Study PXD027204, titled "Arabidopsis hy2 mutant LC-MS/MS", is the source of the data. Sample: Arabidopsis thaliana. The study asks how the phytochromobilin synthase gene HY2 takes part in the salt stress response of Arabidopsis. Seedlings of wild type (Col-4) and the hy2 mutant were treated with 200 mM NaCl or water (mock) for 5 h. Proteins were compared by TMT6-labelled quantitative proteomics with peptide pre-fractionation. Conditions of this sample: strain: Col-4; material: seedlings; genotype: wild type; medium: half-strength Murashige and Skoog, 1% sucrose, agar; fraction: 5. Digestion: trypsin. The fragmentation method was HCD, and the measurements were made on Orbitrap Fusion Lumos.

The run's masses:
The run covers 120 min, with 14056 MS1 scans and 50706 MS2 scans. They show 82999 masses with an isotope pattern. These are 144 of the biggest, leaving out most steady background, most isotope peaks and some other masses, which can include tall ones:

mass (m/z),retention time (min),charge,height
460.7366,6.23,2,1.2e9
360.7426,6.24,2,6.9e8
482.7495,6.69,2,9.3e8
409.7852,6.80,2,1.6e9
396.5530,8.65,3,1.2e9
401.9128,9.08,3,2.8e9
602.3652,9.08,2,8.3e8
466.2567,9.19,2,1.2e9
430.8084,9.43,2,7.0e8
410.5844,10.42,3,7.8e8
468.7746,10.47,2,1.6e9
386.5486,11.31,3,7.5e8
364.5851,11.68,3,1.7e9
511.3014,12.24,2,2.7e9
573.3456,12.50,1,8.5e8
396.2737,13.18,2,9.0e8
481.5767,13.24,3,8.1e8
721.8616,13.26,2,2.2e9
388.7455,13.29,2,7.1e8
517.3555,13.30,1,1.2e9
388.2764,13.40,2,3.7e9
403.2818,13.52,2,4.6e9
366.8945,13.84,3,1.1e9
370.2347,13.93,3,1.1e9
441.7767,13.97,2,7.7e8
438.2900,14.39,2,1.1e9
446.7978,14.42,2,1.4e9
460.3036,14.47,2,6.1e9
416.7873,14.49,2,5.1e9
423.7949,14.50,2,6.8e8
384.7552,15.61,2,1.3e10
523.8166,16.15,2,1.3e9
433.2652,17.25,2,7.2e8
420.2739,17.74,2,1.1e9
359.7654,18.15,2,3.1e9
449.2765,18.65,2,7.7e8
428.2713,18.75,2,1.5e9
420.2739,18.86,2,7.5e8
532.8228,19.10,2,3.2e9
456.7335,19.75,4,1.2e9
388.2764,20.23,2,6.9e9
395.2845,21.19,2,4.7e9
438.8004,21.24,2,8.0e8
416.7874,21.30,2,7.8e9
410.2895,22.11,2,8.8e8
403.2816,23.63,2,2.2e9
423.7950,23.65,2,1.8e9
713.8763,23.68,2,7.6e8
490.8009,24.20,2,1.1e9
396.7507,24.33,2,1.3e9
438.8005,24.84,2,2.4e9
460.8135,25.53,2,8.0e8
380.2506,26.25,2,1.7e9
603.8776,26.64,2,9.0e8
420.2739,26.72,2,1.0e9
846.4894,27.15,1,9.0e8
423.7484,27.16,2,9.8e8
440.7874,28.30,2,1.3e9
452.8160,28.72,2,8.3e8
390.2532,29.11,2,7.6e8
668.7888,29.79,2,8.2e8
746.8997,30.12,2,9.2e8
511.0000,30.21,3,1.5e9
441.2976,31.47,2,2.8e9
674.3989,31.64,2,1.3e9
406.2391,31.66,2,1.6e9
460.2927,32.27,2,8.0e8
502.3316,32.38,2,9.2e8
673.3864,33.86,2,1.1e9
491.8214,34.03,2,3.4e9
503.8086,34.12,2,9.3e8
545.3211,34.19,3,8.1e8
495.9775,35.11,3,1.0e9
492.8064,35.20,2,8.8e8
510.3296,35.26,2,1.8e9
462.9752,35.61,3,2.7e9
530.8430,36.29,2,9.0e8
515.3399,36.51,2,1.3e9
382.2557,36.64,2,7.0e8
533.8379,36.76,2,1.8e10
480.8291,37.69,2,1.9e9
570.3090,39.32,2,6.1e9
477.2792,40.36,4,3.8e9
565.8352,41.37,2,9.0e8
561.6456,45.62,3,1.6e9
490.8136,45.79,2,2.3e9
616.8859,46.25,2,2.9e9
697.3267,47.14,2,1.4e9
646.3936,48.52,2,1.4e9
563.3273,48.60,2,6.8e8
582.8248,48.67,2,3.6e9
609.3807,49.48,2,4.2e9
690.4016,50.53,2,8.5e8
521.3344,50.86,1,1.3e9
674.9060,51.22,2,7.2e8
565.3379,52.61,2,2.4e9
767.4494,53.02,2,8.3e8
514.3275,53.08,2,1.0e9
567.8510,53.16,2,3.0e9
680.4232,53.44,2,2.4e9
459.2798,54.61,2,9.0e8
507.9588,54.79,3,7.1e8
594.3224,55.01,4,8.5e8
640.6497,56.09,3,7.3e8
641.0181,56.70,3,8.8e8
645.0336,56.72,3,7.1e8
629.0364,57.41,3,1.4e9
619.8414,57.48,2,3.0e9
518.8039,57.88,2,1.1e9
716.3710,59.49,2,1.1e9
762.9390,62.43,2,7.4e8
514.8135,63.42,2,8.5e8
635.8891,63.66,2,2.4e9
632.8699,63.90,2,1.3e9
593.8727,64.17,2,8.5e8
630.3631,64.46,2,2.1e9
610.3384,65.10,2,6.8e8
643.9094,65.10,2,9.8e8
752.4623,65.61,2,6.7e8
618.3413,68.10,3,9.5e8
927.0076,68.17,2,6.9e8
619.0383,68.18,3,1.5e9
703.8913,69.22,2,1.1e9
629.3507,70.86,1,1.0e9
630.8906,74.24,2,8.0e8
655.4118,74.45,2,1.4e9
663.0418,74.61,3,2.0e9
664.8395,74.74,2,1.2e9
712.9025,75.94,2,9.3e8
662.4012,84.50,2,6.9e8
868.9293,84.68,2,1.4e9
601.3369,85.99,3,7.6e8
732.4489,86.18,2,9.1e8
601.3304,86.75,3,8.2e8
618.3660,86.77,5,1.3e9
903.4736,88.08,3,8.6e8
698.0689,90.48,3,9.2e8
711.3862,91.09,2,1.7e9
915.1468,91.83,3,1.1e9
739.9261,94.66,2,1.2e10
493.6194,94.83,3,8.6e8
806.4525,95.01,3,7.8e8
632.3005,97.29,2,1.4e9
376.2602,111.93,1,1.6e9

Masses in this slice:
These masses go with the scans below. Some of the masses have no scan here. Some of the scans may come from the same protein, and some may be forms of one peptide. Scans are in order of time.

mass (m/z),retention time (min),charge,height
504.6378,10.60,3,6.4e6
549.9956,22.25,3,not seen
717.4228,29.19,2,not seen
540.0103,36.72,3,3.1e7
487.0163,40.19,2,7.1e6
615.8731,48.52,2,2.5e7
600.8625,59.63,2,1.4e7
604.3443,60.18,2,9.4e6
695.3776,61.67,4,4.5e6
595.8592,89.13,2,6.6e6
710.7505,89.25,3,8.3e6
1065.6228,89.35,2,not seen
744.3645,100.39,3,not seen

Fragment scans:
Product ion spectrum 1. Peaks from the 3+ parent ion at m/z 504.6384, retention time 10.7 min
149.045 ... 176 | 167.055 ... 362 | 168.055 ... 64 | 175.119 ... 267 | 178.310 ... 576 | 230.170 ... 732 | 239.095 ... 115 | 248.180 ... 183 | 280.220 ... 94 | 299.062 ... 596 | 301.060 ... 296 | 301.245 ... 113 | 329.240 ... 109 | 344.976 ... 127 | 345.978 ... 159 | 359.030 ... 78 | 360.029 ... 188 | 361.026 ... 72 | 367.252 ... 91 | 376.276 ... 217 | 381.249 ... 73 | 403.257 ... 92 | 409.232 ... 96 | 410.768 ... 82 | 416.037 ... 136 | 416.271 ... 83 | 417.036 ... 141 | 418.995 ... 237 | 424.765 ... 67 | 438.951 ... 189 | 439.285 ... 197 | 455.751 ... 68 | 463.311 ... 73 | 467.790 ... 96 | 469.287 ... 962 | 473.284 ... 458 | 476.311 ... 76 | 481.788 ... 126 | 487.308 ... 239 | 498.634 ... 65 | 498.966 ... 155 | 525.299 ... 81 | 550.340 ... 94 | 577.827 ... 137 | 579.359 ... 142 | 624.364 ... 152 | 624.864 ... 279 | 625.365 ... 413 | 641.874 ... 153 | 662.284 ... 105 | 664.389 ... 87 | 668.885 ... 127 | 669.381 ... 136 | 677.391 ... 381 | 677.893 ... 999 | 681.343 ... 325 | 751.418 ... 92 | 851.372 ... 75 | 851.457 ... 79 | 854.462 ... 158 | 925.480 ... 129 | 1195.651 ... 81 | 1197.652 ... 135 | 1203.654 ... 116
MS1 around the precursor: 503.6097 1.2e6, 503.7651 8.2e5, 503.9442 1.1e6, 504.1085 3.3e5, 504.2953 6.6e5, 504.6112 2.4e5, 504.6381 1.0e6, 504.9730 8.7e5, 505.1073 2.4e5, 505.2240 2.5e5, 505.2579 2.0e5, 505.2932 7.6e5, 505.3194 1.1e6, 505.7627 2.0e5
Proposed sequence: (tmt)-K(tmt)SSSNSSK(tmt), 90%
Protein: Probable ADP-ribosylation factor GTPase-activating protein AGD8 (AGD8, Q8H100)
Interpreted peaks: 376.276 y1 +K(tmt) | 463.311 y2 +S | 550.340 y3 +S | 664.389 y4 +N | 751.418 y5 +S | 925.480 y7 +SS | 381.249 b3++ +(tmt)-K(tmt)SS | 424.765 b4++ +S | 481.788 b5++ +N | 525.299 b6++ +S | 498.634 parent-H2O+++ | 498.966 parent-NH3+++ | 230.170 cleaved tag

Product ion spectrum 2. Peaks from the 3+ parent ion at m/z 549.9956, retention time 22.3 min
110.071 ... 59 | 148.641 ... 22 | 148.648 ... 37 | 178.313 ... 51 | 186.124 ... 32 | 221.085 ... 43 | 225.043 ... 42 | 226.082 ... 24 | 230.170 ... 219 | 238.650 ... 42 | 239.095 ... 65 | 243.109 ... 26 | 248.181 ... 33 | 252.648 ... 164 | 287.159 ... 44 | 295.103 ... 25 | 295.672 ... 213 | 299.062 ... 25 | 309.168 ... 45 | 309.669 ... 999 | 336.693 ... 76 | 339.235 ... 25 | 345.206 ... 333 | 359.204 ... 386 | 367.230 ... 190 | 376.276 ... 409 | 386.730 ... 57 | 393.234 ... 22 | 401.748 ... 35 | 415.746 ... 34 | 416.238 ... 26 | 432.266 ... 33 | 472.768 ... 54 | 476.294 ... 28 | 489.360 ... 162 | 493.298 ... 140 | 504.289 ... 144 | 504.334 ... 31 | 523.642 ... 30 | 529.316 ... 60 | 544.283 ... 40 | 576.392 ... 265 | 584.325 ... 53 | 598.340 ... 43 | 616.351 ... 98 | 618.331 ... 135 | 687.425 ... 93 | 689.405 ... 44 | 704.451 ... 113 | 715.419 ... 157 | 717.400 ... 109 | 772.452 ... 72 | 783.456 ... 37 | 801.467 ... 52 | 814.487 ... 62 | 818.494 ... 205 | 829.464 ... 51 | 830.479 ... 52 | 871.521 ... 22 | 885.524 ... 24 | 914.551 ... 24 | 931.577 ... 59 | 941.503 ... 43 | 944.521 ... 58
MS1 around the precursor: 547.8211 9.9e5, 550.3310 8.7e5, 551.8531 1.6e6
Proposed sequence: (tmt)-HHNVINQSIK(tmt), 99%
Protein: DNA-directed RNA polymerase subunit beta'' (rpoC2, P56764)
Interpreted peaks: 376.276 y1 +K(tmt) | 489.360 y2 +I | 576.392 y3 +S | 704.451 y4 +Q | 818.494 y5 +N | 931.577 y6 +I | 367.230 b1 +(tmt)-H | 504.289 b2 +H | 252.648 b2++ | 618.331 b3 +N | 309.669 b3++ | 717.400 b4 +V | 359.204 b4++ | 830.479 b5 +I | 415.746 b5++ | 944.521 b6 +N | 472.768 b6++ | 687.425 y4-NH3 | 801.467 y5-NH3 | 914.551 y6-NH3 | 339.235 a1 | 476.294 a2 | 689.405 a4 | 243.109 internal NQ | 110.071 Imm-H | 230.170 cleaved tag

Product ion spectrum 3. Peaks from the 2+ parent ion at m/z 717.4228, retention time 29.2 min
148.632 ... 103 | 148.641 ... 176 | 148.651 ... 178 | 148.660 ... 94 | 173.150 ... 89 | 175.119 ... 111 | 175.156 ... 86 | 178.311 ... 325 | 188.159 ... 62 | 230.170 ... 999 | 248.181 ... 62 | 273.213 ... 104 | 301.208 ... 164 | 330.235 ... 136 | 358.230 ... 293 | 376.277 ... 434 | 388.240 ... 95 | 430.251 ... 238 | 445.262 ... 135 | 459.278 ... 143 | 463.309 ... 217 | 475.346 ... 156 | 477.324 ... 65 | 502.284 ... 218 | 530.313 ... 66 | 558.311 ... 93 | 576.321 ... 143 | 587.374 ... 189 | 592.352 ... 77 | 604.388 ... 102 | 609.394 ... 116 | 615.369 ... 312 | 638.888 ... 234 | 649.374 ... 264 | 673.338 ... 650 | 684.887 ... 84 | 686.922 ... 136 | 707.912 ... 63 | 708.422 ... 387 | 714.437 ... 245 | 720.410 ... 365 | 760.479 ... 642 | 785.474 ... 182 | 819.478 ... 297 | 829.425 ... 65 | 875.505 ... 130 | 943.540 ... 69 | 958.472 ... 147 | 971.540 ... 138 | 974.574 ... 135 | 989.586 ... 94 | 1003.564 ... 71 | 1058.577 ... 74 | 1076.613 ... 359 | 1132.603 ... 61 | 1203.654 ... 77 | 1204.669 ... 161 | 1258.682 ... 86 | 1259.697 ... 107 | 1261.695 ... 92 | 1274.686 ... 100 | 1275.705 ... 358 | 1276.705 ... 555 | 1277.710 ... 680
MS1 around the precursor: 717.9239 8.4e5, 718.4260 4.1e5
Proposed sequence: (tmt)-QSGIVAGESK(tmt), 99%
Protein: Uncharacterized protein (At3g57990, A0A384LI97)
Interpreted peaks: 376.277 y1 +K(tmt) | 463.309 y2 +S | 592.352 y3 +E | 649.374 y4 +G | 720.410 y5 +A | 819.478 y6 +V | 989.586 y8 +GI | 1076.613 y9 +S | 358.230 b1 +(tmt)-Q | 445.262 b2 +S | 502.284 b3 +G | 615.369 b4 +I | 714.437 b5 +V | 785.474 b6 +A | 971.540 b8 +GE | 1058.577 b9 +S | 330.235 a1 | 587.374 a4 | 943.540 a8 | 708.422 parent-H2O++ | 230.170 cleaved tag

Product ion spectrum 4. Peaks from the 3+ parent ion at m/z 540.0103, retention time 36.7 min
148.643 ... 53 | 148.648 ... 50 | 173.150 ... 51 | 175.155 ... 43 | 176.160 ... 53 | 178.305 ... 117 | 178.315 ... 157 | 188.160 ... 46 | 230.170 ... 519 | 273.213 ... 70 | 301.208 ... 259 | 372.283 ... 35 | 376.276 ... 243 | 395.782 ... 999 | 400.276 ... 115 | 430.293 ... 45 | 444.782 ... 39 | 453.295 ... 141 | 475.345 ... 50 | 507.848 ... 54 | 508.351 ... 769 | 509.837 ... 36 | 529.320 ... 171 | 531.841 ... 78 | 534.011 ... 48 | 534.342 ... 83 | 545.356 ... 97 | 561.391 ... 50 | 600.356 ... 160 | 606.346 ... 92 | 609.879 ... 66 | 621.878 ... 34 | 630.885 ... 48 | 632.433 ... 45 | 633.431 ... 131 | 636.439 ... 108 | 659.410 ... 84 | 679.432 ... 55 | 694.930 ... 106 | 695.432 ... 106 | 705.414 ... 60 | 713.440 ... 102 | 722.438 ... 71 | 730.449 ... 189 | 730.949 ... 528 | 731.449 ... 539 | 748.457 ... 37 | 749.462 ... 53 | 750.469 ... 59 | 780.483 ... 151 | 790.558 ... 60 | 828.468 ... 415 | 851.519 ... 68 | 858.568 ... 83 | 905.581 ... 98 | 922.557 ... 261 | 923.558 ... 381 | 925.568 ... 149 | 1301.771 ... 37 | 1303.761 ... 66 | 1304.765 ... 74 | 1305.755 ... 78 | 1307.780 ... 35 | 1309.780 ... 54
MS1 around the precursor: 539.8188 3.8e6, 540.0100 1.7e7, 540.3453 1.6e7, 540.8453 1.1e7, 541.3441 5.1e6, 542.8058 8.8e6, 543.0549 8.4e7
Proposed sequence: unknown

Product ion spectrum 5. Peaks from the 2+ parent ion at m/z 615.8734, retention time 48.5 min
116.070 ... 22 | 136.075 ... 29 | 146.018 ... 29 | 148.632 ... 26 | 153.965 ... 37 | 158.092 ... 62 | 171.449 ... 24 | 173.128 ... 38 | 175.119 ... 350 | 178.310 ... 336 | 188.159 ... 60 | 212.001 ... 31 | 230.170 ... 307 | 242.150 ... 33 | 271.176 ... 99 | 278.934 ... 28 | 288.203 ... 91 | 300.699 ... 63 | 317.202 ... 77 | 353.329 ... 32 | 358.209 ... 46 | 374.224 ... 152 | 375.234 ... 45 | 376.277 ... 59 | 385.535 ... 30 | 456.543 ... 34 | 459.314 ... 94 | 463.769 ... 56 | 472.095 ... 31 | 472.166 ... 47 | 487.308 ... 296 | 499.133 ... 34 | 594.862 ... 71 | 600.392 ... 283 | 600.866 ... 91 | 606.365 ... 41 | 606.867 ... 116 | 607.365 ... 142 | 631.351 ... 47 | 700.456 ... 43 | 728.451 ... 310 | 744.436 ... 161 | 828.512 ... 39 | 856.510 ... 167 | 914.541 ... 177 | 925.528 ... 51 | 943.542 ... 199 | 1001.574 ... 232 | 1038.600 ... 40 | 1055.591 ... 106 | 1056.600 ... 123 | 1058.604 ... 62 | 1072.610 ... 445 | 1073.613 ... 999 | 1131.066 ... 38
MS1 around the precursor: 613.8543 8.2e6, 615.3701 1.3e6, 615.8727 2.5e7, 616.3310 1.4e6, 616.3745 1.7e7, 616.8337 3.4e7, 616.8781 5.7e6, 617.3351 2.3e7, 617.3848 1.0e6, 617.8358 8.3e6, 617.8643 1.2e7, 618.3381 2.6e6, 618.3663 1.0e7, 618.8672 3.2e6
Proposed sequence: (tmt)-SGILQQSLR, 99%
Protein: DNA-directed RNA polymerase subunit beta'' (rpoC2, P56764)
Interpreted peaks: 175.119 y1 +R | 288.203 y2 +L | 375.234 y3 +S | 631.351 y5 +QQ | 744.436 y6 +L | 914.541 y8 +GI | 317.202 b1 +(tmt)-S | 374.224 b2 +G | 487.308 b3 +I | 600.392 b4 +L | 728.451 b5 +Q | 856.510 b6 +Q | 943.542 b7 +S | 158.092 y1-NH3 | 271.176 y2-NH3 | 358.209 y3-NH3 | 925.528 b7-H2O | 459.314 a3 | 700.456 a5 | 828.512 a6 | 606.867 parent-H2O++ | 607.365 parent-NH3++ | 242.150 internal LQ | 230.170 cleaved tag

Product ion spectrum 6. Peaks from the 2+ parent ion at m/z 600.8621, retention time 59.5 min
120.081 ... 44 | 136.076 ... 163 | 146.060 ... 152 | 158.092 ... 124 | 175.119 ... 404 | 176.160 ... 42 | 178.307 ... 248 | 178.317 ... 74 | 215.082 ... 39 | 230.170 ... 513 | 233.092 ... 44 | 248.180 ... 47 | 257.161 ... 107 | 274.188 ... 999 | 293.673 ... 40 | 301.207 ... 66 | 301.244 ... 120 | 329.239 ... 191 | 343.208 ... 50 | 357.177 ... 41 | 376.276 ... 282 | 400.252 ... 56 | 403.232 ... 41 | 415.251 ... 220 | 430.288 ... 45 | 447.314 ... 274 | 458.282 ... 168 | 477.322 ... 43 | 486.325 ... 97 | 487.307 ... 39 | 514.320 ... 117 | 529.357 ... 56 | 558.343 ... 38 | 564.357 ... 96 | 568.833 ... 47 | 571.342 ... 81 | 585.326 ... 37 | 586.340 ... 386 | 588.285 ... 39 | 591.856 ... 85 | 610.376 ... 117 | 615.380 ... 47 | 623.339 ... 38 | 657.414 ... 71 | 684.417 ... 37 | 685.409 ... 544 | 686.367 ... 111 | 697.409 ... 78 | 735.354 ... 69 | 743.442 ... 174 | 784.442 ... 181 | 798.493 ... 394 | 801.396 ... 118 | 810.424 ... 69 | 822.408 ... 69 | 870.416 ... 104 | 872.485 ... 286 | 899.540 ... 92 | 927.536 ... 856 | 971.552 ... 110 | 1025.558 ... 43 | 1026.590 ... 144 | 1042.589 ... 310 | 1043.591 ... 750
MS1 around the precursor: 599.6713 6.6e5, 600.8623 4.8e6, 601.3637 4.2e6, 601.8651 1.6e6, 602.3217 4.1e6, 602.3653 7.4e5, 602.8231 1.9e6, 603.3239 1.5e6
Proposed sequence: (tmt)-VEQVLEVR, 99%
Protein: DNA-directed RNA polymerase subunit beta'' (rpoC2, P56764)
Interpreted peaks: 175.119 y1 +R | 274.188 y2 +V | 403.232 y3 +E | 615.380 y5 +VL | 743.442 y6 +Q | 872.485 y7 +E | 329.239 b1 +(tmt)-V | 458.282 b2 +E | 586.340 b3 +Q | 685.409 b4 +V | 798.493 b5 +L | 927.536 b6 +E | 158.092 y1-NH3 | 257.161 y2-NH3 | 301.244 a1 | 430.288 a2 | 558.343 a3 | 657.414 a4 | 899.540 a6 | 591.856 parent-H2O++ | 357.177 internal EQV | 230.170 cleaved tag

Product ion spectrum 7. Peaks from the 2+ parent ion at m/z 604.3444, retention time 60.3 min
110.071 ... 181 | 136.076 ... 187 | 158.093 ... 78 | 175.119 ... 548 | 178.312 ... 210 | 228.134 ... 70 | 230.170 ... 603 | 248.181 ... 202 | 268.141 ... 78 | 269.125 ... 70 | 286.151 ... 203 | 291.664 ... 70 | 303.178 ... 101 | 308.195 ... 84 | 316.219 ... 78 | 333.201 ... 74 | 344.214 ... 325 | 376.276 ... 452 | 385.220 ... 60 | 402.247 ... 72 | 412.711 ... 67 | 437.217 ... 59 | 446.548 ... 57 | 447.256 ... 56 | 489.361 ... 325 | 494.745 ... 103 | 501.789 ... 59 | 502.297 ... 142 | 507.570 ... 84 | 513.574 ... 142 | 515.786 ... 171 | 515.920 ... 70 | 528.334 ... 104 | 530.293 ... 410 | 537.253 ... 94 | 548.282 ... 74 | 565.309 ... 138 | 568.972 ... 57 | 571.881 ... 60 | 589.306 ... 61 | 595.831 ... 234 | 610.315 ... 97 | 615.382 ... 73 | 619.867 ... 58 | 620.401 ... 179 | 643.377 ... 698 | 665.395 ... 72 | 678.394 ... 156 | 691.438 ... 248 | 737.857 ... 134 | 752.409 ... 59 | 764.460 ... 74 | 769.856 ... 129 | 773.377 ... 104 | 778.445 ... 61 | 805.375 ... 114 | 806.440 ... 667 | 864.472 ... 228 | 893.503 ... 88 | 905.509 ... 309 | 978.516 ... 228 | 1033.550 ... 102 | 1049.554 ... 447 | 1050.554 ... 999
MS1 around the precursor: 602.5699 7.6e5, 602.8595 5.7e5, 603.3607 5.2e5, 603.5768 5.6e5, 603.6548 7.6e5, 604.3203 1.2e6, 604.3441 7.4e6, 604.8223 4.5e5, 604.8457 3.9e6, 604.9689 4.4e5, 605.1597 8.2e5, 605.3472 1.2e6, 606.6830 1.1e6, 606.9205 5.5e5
Proposed sequence: (tmt)-NWIYVQR, 99%
Protein: DNA-directed RNA polymerase subunit beta'' (rpoC2, P56764)
Interpreted peaks: 175.119 y1 +R | 303.178 y2 +Q | 402.247 y3 +V | 565.309 y4 +Y | 678.394 y5 +I | 864.472 y6 +W | 344.214 b1 +(tmt)-N | 530.293 b2 +W | 643.377 b3 +I | 806.440 b4 +Y | 905.509 b5 +V | 158.093 y1-NH3 | 286.151 y2-NH3 | 385.220 y3-NH3 | 548.282 y4-NH3 | 316.219 a1 | 502.297 a2 | 615.382 a3 | 778.445 a4 | 595.831 parent-NH3++ | 228.134 internal VQ | 136.076 Imm-Y | 230.170 cleaved tag

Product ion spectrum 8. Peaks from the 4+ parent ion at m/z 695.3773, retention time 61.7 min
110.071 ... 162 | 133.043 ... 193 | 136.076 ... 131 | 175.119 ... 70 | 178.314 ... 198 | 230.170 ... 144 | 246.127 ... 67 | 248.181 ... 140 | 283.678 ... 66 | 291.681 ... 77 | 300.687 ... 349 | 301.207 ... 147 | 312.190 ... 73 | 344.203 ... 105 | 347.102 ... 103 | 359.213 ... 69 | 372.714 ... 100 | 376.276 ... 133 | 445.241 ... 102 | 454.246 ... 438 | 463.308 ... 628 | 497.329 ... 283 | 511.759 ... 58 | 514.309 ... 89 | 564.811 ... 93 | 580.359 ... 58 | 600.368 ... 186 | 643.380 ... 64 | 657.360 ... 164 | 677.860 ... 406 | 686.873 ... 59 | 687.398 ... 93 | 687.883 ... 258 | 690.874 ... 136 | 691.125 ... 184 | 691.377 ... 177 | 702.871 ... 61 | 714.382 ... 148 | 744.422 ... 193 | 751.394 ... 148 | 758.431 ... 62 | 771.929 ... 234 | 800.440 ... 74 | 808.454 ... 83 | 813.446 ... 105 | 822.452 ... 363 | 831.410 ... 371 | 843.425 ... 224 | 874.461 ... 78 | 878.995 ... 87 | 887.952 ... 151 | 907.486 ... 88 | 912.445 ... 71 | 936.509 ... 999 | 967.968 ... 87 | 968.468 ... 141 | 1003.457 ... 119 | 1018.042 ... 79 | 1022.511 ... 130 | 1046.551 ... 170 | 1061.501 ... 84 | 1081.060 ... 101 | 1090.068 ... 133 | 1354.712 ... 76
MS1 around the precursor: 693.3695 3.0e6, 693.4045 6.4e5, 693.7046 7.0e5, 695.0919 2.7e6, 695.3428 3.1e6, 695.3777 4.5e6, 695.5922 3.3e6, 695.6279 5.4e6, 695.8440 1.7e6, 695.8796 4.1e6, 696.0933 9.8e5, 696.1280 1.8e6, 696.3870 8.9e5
Proposed sequence: (tmt)-EVISNVRPYSPATIDYGSHSK(tmt), 99%
Protein: Uncharacterized protein (At3g57990, A0A384LI97)
Interpreted peaks: 376.276 y1 +K(tmt) | 463.308 y2 +S | 600.368 y3 +H | 300.687 y3++ | 687.398 y4 +S | 344.203 y4++ | 744.422 y5 +G | 372.714 y5++ | 907.486 y6 +Y | 454.246 y6++ | 1022.511 y7 +D | 511.759 y7++ | 702.871 y11++ | 359.213 b1 +(tmt)-E | 514.309 b7++ | 687.883 b10++ +PYS | 771.929 b12++ +PA | 822.452 b13++ +T | 878.995 b14++ +I | 936.509 b15++ +D | 1018.042 b16++ +Y | 1046.551 b17++ +G | 1090.068 b18++ +S | 291.681 y3-H2O++ | 445.241 y6-H2O++ | 813.446 b13-H2O++ | 1081.060 b18-H2O++ | 690.874 parent-H2O++++ | 691.125 parent-NH3++++ | 110.071 Imm-H | 136.076 Imm-Y | 230.170 cleaved tag | 691.377 parent-NH3++++ isotope

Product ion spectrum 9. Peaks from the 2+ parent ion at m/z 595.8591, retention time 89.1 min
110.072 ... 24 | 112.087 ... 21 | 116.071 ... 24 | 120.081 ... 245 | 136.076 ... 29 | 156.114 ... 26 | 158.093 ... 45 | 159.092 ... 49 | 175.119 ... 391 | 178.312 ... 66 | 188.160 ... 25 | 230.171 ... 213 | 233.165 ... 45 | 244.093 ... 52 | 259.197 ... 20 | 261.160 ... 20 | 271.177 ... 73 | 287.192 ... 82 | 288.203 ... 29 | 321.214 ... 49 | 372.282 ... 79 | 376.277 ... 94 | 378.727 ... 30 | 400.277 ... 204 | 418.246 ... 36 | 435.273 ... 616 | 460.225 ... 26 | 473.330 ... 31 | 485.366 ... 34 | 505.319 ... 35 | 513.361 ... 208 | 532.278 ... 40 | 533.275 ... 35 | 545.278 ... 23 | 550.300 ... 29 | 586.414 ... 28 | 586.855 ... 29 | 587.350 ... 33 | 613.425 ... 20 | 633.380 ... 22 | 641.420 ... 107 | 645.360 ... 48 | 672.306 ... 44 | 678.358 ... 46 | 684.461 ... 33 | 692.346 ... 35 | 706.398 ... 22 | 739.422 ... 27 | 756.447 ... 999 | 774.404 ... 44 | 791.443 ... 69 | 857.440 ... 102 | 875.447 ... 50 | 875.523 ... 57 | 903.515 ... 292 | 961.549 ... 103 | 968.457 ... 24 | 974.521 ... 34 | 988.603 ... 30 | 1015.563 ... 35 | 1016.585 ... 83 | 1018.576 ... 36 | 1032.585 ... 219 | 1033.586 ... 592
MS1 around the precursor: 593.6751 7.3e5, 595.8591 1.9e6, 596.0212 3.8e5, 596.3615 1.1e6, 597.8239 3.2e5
Proposed sequence: (tmt)-GLIQDFIR, 99%
Protein: DNA-directed RNA polymerase subunit beta'' (rpoC2, P56764)
Interpreted peaks: 175.119 y1 +R | 288.203 y2 +I | 435.273 y3 +F | 550.300 y4 +D | 678.358 y5 +Q | 791.443 y6 +I | 287.192 b1 +(tmt)-G | 400.277 b2 +L | 513.361 b3 +I | 641.420 b4 +Q | 756.447 b5 +D | 903.515 b6 +F | 158.093 y1-NH3 | 271.177 y2-NH3 | 418.246 y3-NH3 | 533.275 y4-NH3 | 739.422 b5-NH3 | 259.197 a1 | 372.282 a2 | 485.366 a3 | 613.425 a4 | 875.523 a6 | 586.855 parent-H2O++ | 587.350 parent-NH3++ | 233.165 internal FI-CO | 244.093 internal QD | 261.160 internal FI | 112.087 Imm-R-NH3 | 120.081 Imm-F | 230.171 cleaved tag
Likely also present: (tmt)-DAEFFEWQEK(tmt) [z=3] - 376.277 y1 | 505.319 y2 | 545.278 b3 | 633.380 y3 | 692.346 b4 | 968.457 b6

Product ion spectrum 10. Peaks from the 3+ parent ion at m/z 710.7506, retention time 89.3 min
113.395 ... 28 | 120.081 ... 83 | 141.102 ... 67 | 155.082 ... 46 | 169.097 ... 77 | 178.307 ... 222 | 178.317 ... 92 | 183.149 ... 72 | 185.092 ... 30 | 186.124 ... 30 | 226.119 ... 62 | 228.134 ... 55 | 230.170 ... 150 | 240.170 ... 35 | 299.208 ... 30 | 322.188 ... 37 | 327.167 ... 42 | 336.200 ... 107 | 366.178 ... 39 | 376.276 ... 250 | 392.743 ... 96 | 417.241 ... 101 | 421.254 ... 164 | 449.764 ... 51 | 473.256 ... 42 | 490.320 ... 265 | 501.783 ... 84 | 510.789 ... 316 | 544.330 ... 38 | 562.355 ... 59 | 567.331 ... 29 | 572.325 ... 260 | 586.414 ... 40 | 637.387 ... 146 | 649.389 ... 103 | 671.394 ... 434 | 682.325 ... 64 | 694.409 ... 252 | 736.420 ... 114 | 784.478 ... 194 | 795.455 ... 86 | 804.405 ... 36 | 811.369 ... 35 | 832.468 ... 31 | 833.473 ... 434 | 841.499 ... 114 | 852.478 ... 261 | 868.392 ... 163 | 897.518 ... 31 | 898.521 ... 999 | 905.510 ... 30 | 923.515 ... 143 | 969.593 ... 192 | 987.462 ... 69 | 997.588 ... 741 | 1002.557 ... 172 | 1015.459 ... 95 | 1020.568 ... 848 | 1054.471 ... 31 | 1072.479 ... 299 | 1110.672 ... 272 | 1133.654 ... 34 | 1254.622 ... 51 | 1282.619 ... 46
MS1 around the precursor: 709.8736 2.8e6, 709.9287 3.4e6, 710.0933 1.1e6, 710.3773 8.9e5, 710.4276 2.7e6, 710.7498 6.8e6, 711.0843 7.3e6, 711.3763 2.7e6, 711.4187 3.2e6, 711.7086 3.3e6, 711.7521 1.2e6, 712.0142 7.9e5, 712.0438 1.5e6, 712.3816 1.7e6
Proposed sequence: (tmt)-ENVVLGGVIPAGTGFNK(tmt), 99%
Protein: DNA-directed RNA polymerase subunit beta'' (rpoC2, P56764)
Interpreted peaks: 376.276 y1 +K(tmt) | 490.320 y2 +N | 637.387 y3 +F | 694.409 y4 +G | 795.455 y5 +T | 852.478 y6 +G | 923.515 y7 +A | 1020.568 y8 +P | 510.789 y8++ | 1133.654 y9 +I | 567.331 y9++ | 473.256 b2 +(tmt)-EN | 572.325 b3 +V | 671.394 b4 +V | 784.478 b5 +L | 841.499 b6 +G | 898.521 b7 +G | 997.588 b8 +V | 1110.672 b9 +I | 905.510 y7-H2O | 1002.557 y8-H2O | 501.783 y8-H2O++ | 544.330 a3 | 969.593 a8 | 141.102 internal PA-CO | 169.097 internal PA | 226.119 internal PAG | 228.134 internal LGG | 327.167 internal PAGT | 120.081 Imm-F | 230.170 cleaved tag

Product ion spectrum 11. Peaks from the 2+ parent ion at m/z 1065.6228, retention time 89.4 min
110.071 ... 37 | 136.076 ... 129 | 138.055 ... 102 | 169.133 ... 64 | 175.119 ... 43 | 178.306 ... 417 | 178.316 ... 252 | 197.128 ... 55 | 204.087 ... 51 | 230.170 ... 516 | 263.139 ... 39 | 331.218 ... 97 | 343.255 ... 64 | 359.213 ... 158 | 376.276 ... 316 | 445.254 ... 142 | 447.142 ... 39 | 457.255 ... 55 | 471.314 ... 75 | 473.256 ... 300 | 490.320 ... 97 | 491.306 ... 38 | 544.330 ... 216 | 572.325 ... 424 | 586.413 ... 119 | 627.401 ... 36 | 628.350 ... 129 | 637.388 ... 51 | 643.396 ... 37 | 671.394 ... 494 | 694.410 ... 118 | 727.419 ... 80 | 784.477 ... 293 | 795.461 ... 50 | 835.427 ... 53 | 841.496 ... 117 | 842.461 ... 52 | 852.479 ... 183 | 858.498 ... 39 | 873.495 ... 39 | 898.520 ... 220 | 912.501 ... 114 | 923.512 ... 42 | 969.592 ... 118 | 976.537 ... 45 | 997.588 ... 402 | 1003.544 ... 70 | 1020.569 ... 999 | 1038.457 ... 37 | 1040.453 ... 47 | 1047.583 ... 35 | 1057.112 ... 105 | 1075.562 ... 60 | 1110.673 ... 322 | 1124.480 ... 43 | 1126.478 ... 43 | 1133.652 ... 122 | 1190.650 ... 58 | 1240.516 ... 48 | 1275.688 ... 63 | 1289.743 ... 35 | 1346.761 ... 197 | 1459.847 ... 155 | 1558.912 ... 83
Same neutral mass as scan 10, in a different charge state and at about the same time. Shared peaks include that scan's y2, y3, y4, y5, y6, y7, y8 and y9.
Proposed sequence: (tmt)-ENVVLGGVIPAGTGFNK(tmt), 99%
Protein: DNA-directed RNA polymerase subunit beta'' (rpoC2, P56764)
Interpreted peaks: 376.276 y1 +K(tmt) | 490.320 y2 +N | 637.388 y3 +F | 694.410 y4 +G | 795.461 y5 +T | 852.479 y6 +G | 923.512 y7 +A | 1020.569 y8 +P | 1133.652 y9 +I | 1289.743 y11 +GV | 1346.761 y12 +G | 1459.847 y13 +L | 1558.912 y14 +V | 359.213 b1 +(tmt)-E | 473.256 b2 +N | 572.325 b3 +V | 671.394 b4 +V | 784.477 b5 +L | 841.496 b6 +G | 898.520 b7 +G | 997.588 b8 +V | 1110.673 b9 +I | 1003.544 y8-NH3 | 331.218 a1 | 544.330 a3 | 643.396 a4 | 969.592 a8 | 1057.112 parent-NH3++ | 230.170 cleaved tag

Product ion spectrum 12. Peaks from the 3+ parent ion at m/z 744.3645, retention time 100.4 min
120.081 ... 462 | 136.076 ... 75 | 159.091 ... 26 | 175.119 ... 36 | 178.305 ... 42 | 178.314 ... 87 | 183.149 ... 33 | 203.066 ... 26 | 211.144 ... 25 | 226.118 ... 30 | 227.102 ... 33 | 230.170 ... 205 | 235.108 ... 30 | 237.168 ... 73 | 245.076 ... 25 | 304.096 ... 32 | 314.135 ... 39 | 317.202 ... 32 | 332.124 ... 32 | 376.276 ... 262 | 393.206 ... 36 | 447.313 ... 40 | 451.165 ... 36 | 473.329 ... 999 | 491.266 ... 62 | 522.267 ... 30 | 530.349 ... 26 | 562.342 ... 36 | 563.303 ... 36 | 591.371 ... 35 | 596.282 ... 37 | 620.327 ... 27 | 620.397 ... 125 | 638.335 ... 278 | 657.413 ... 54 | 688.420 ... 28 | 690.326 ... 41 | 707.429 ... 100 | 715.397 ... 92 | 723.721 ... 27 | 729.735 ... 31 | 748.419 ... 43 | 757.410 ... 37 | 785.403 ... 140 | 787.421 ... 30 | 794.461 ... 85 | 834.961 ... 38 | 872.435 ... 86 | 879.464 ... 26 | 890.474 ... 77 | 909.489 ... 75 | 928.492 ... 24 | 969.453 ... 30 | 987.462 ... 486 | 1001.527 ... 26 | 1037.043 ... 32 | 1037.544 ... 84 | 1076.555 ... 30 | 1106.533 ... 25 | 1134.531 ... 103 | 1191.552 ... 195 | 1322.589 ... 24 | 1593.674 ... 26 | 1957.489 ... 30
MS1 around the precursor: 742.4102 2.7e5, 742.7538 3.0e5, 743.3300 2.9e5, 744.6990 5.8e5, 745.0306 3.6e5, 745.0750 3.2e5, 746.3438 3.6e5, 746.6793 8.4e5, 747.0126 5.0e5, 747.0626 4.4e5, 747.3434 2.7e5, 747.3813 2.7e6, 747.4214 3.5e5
Proposed sequence: (tmt)-SSSFFSDFGMDSSFPK(tmt), 99%
Protein: Probable ADP-ribosylation factor GTPase-activating protein AGD8 (AGD8, Q8H100)
Interpreted peaks: 376.276 y1 +K(tmt) | 473.329 y2 +P | 237.168 y2++ | 620.397 y3 +F | 707.429 y4 +S | 794.461 y5 +S | 909.489 y6 +D | 317.202 b1 +(tmt)-S | 491.266 b3 +SS | 638.335 b4 +F | 785.403 b5 +F | 872.435 b6 +S | 987.462 b7 +D | 1134.531 b8 +F | 1191.552 b9 +G | 1322.589 b10 +M | 620.327 b4-H2O | 969.453 b7-H2O | 1593.674 b13-H2O | 757.410 a5 | 1106.533 a8 | 203.066 internal SD | 235.108 internal SF | 304.096 internal GMD | 451.165 internal DFGM | 120.081 Imm-F | 230.170 cleaved tag

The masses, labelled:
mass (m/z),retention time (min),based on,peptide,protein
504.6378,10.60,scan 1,(tmt)-K(tmt)SSSNSSK(tmt),AGD8
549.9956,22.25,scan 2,(tmt)-HHNVINQSIK(tmt),rpoC2
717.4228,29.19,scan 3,(tmt)-QSGIVAGESK(tmt),Uncharacterized protein (A0A384LI97)
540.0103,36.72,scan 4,not assigned,-
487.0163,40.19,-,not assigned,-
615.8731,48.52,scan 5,(tmt)-SGILQQSLR,rpoC2
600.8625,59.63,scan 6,(tmt)-VEQVLEVR,rpoC2
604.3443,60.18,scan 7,(tmt)-NWIYVQR,rpoC2
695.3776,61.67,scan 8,(tmt)-EVISNVRPYSPATIDYGSHSK(tmt),Uncharacterized protein (A0A384LI97)
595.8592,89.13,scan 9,(tmt)-GLIQDFIR,rpoC2
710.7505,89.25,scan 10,(tmt)-ENVVLGGVIPAGTGFNK(tmt),rpoC2
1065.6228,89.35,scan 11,(tmt)-ENVVLGGVIPAGTGFNK(tmt),rpoC2
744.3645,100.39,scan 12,(tmt)-SSSFFSDFGMDSSFPK(tmt),AGD8

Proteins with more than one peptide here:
- Scans 1 and 12: 2 peptides of Probable ADP-ribosylation factor GTPase-activating protein AGD8 (AGD8, Q8H100). These scans cover residues 277-300 of its 413 residues.
- Scans 2, 5, 6, 7, 9, 10 and 11: 6 peptides of DNA-directed RNA polymerase subunit beta'' (rpoC2, P56764). These scans cover residues 759-765, 861-868, 906-914, 952-961, 1144-1151 and 1309-1325 of its 1376 residues.
- Scans 3 and 8: 2 peptides of Uncharacterized protein (At3g57990, A0A384LI97). These scans cover residues 29-38 and 287-307 of its 367 residues.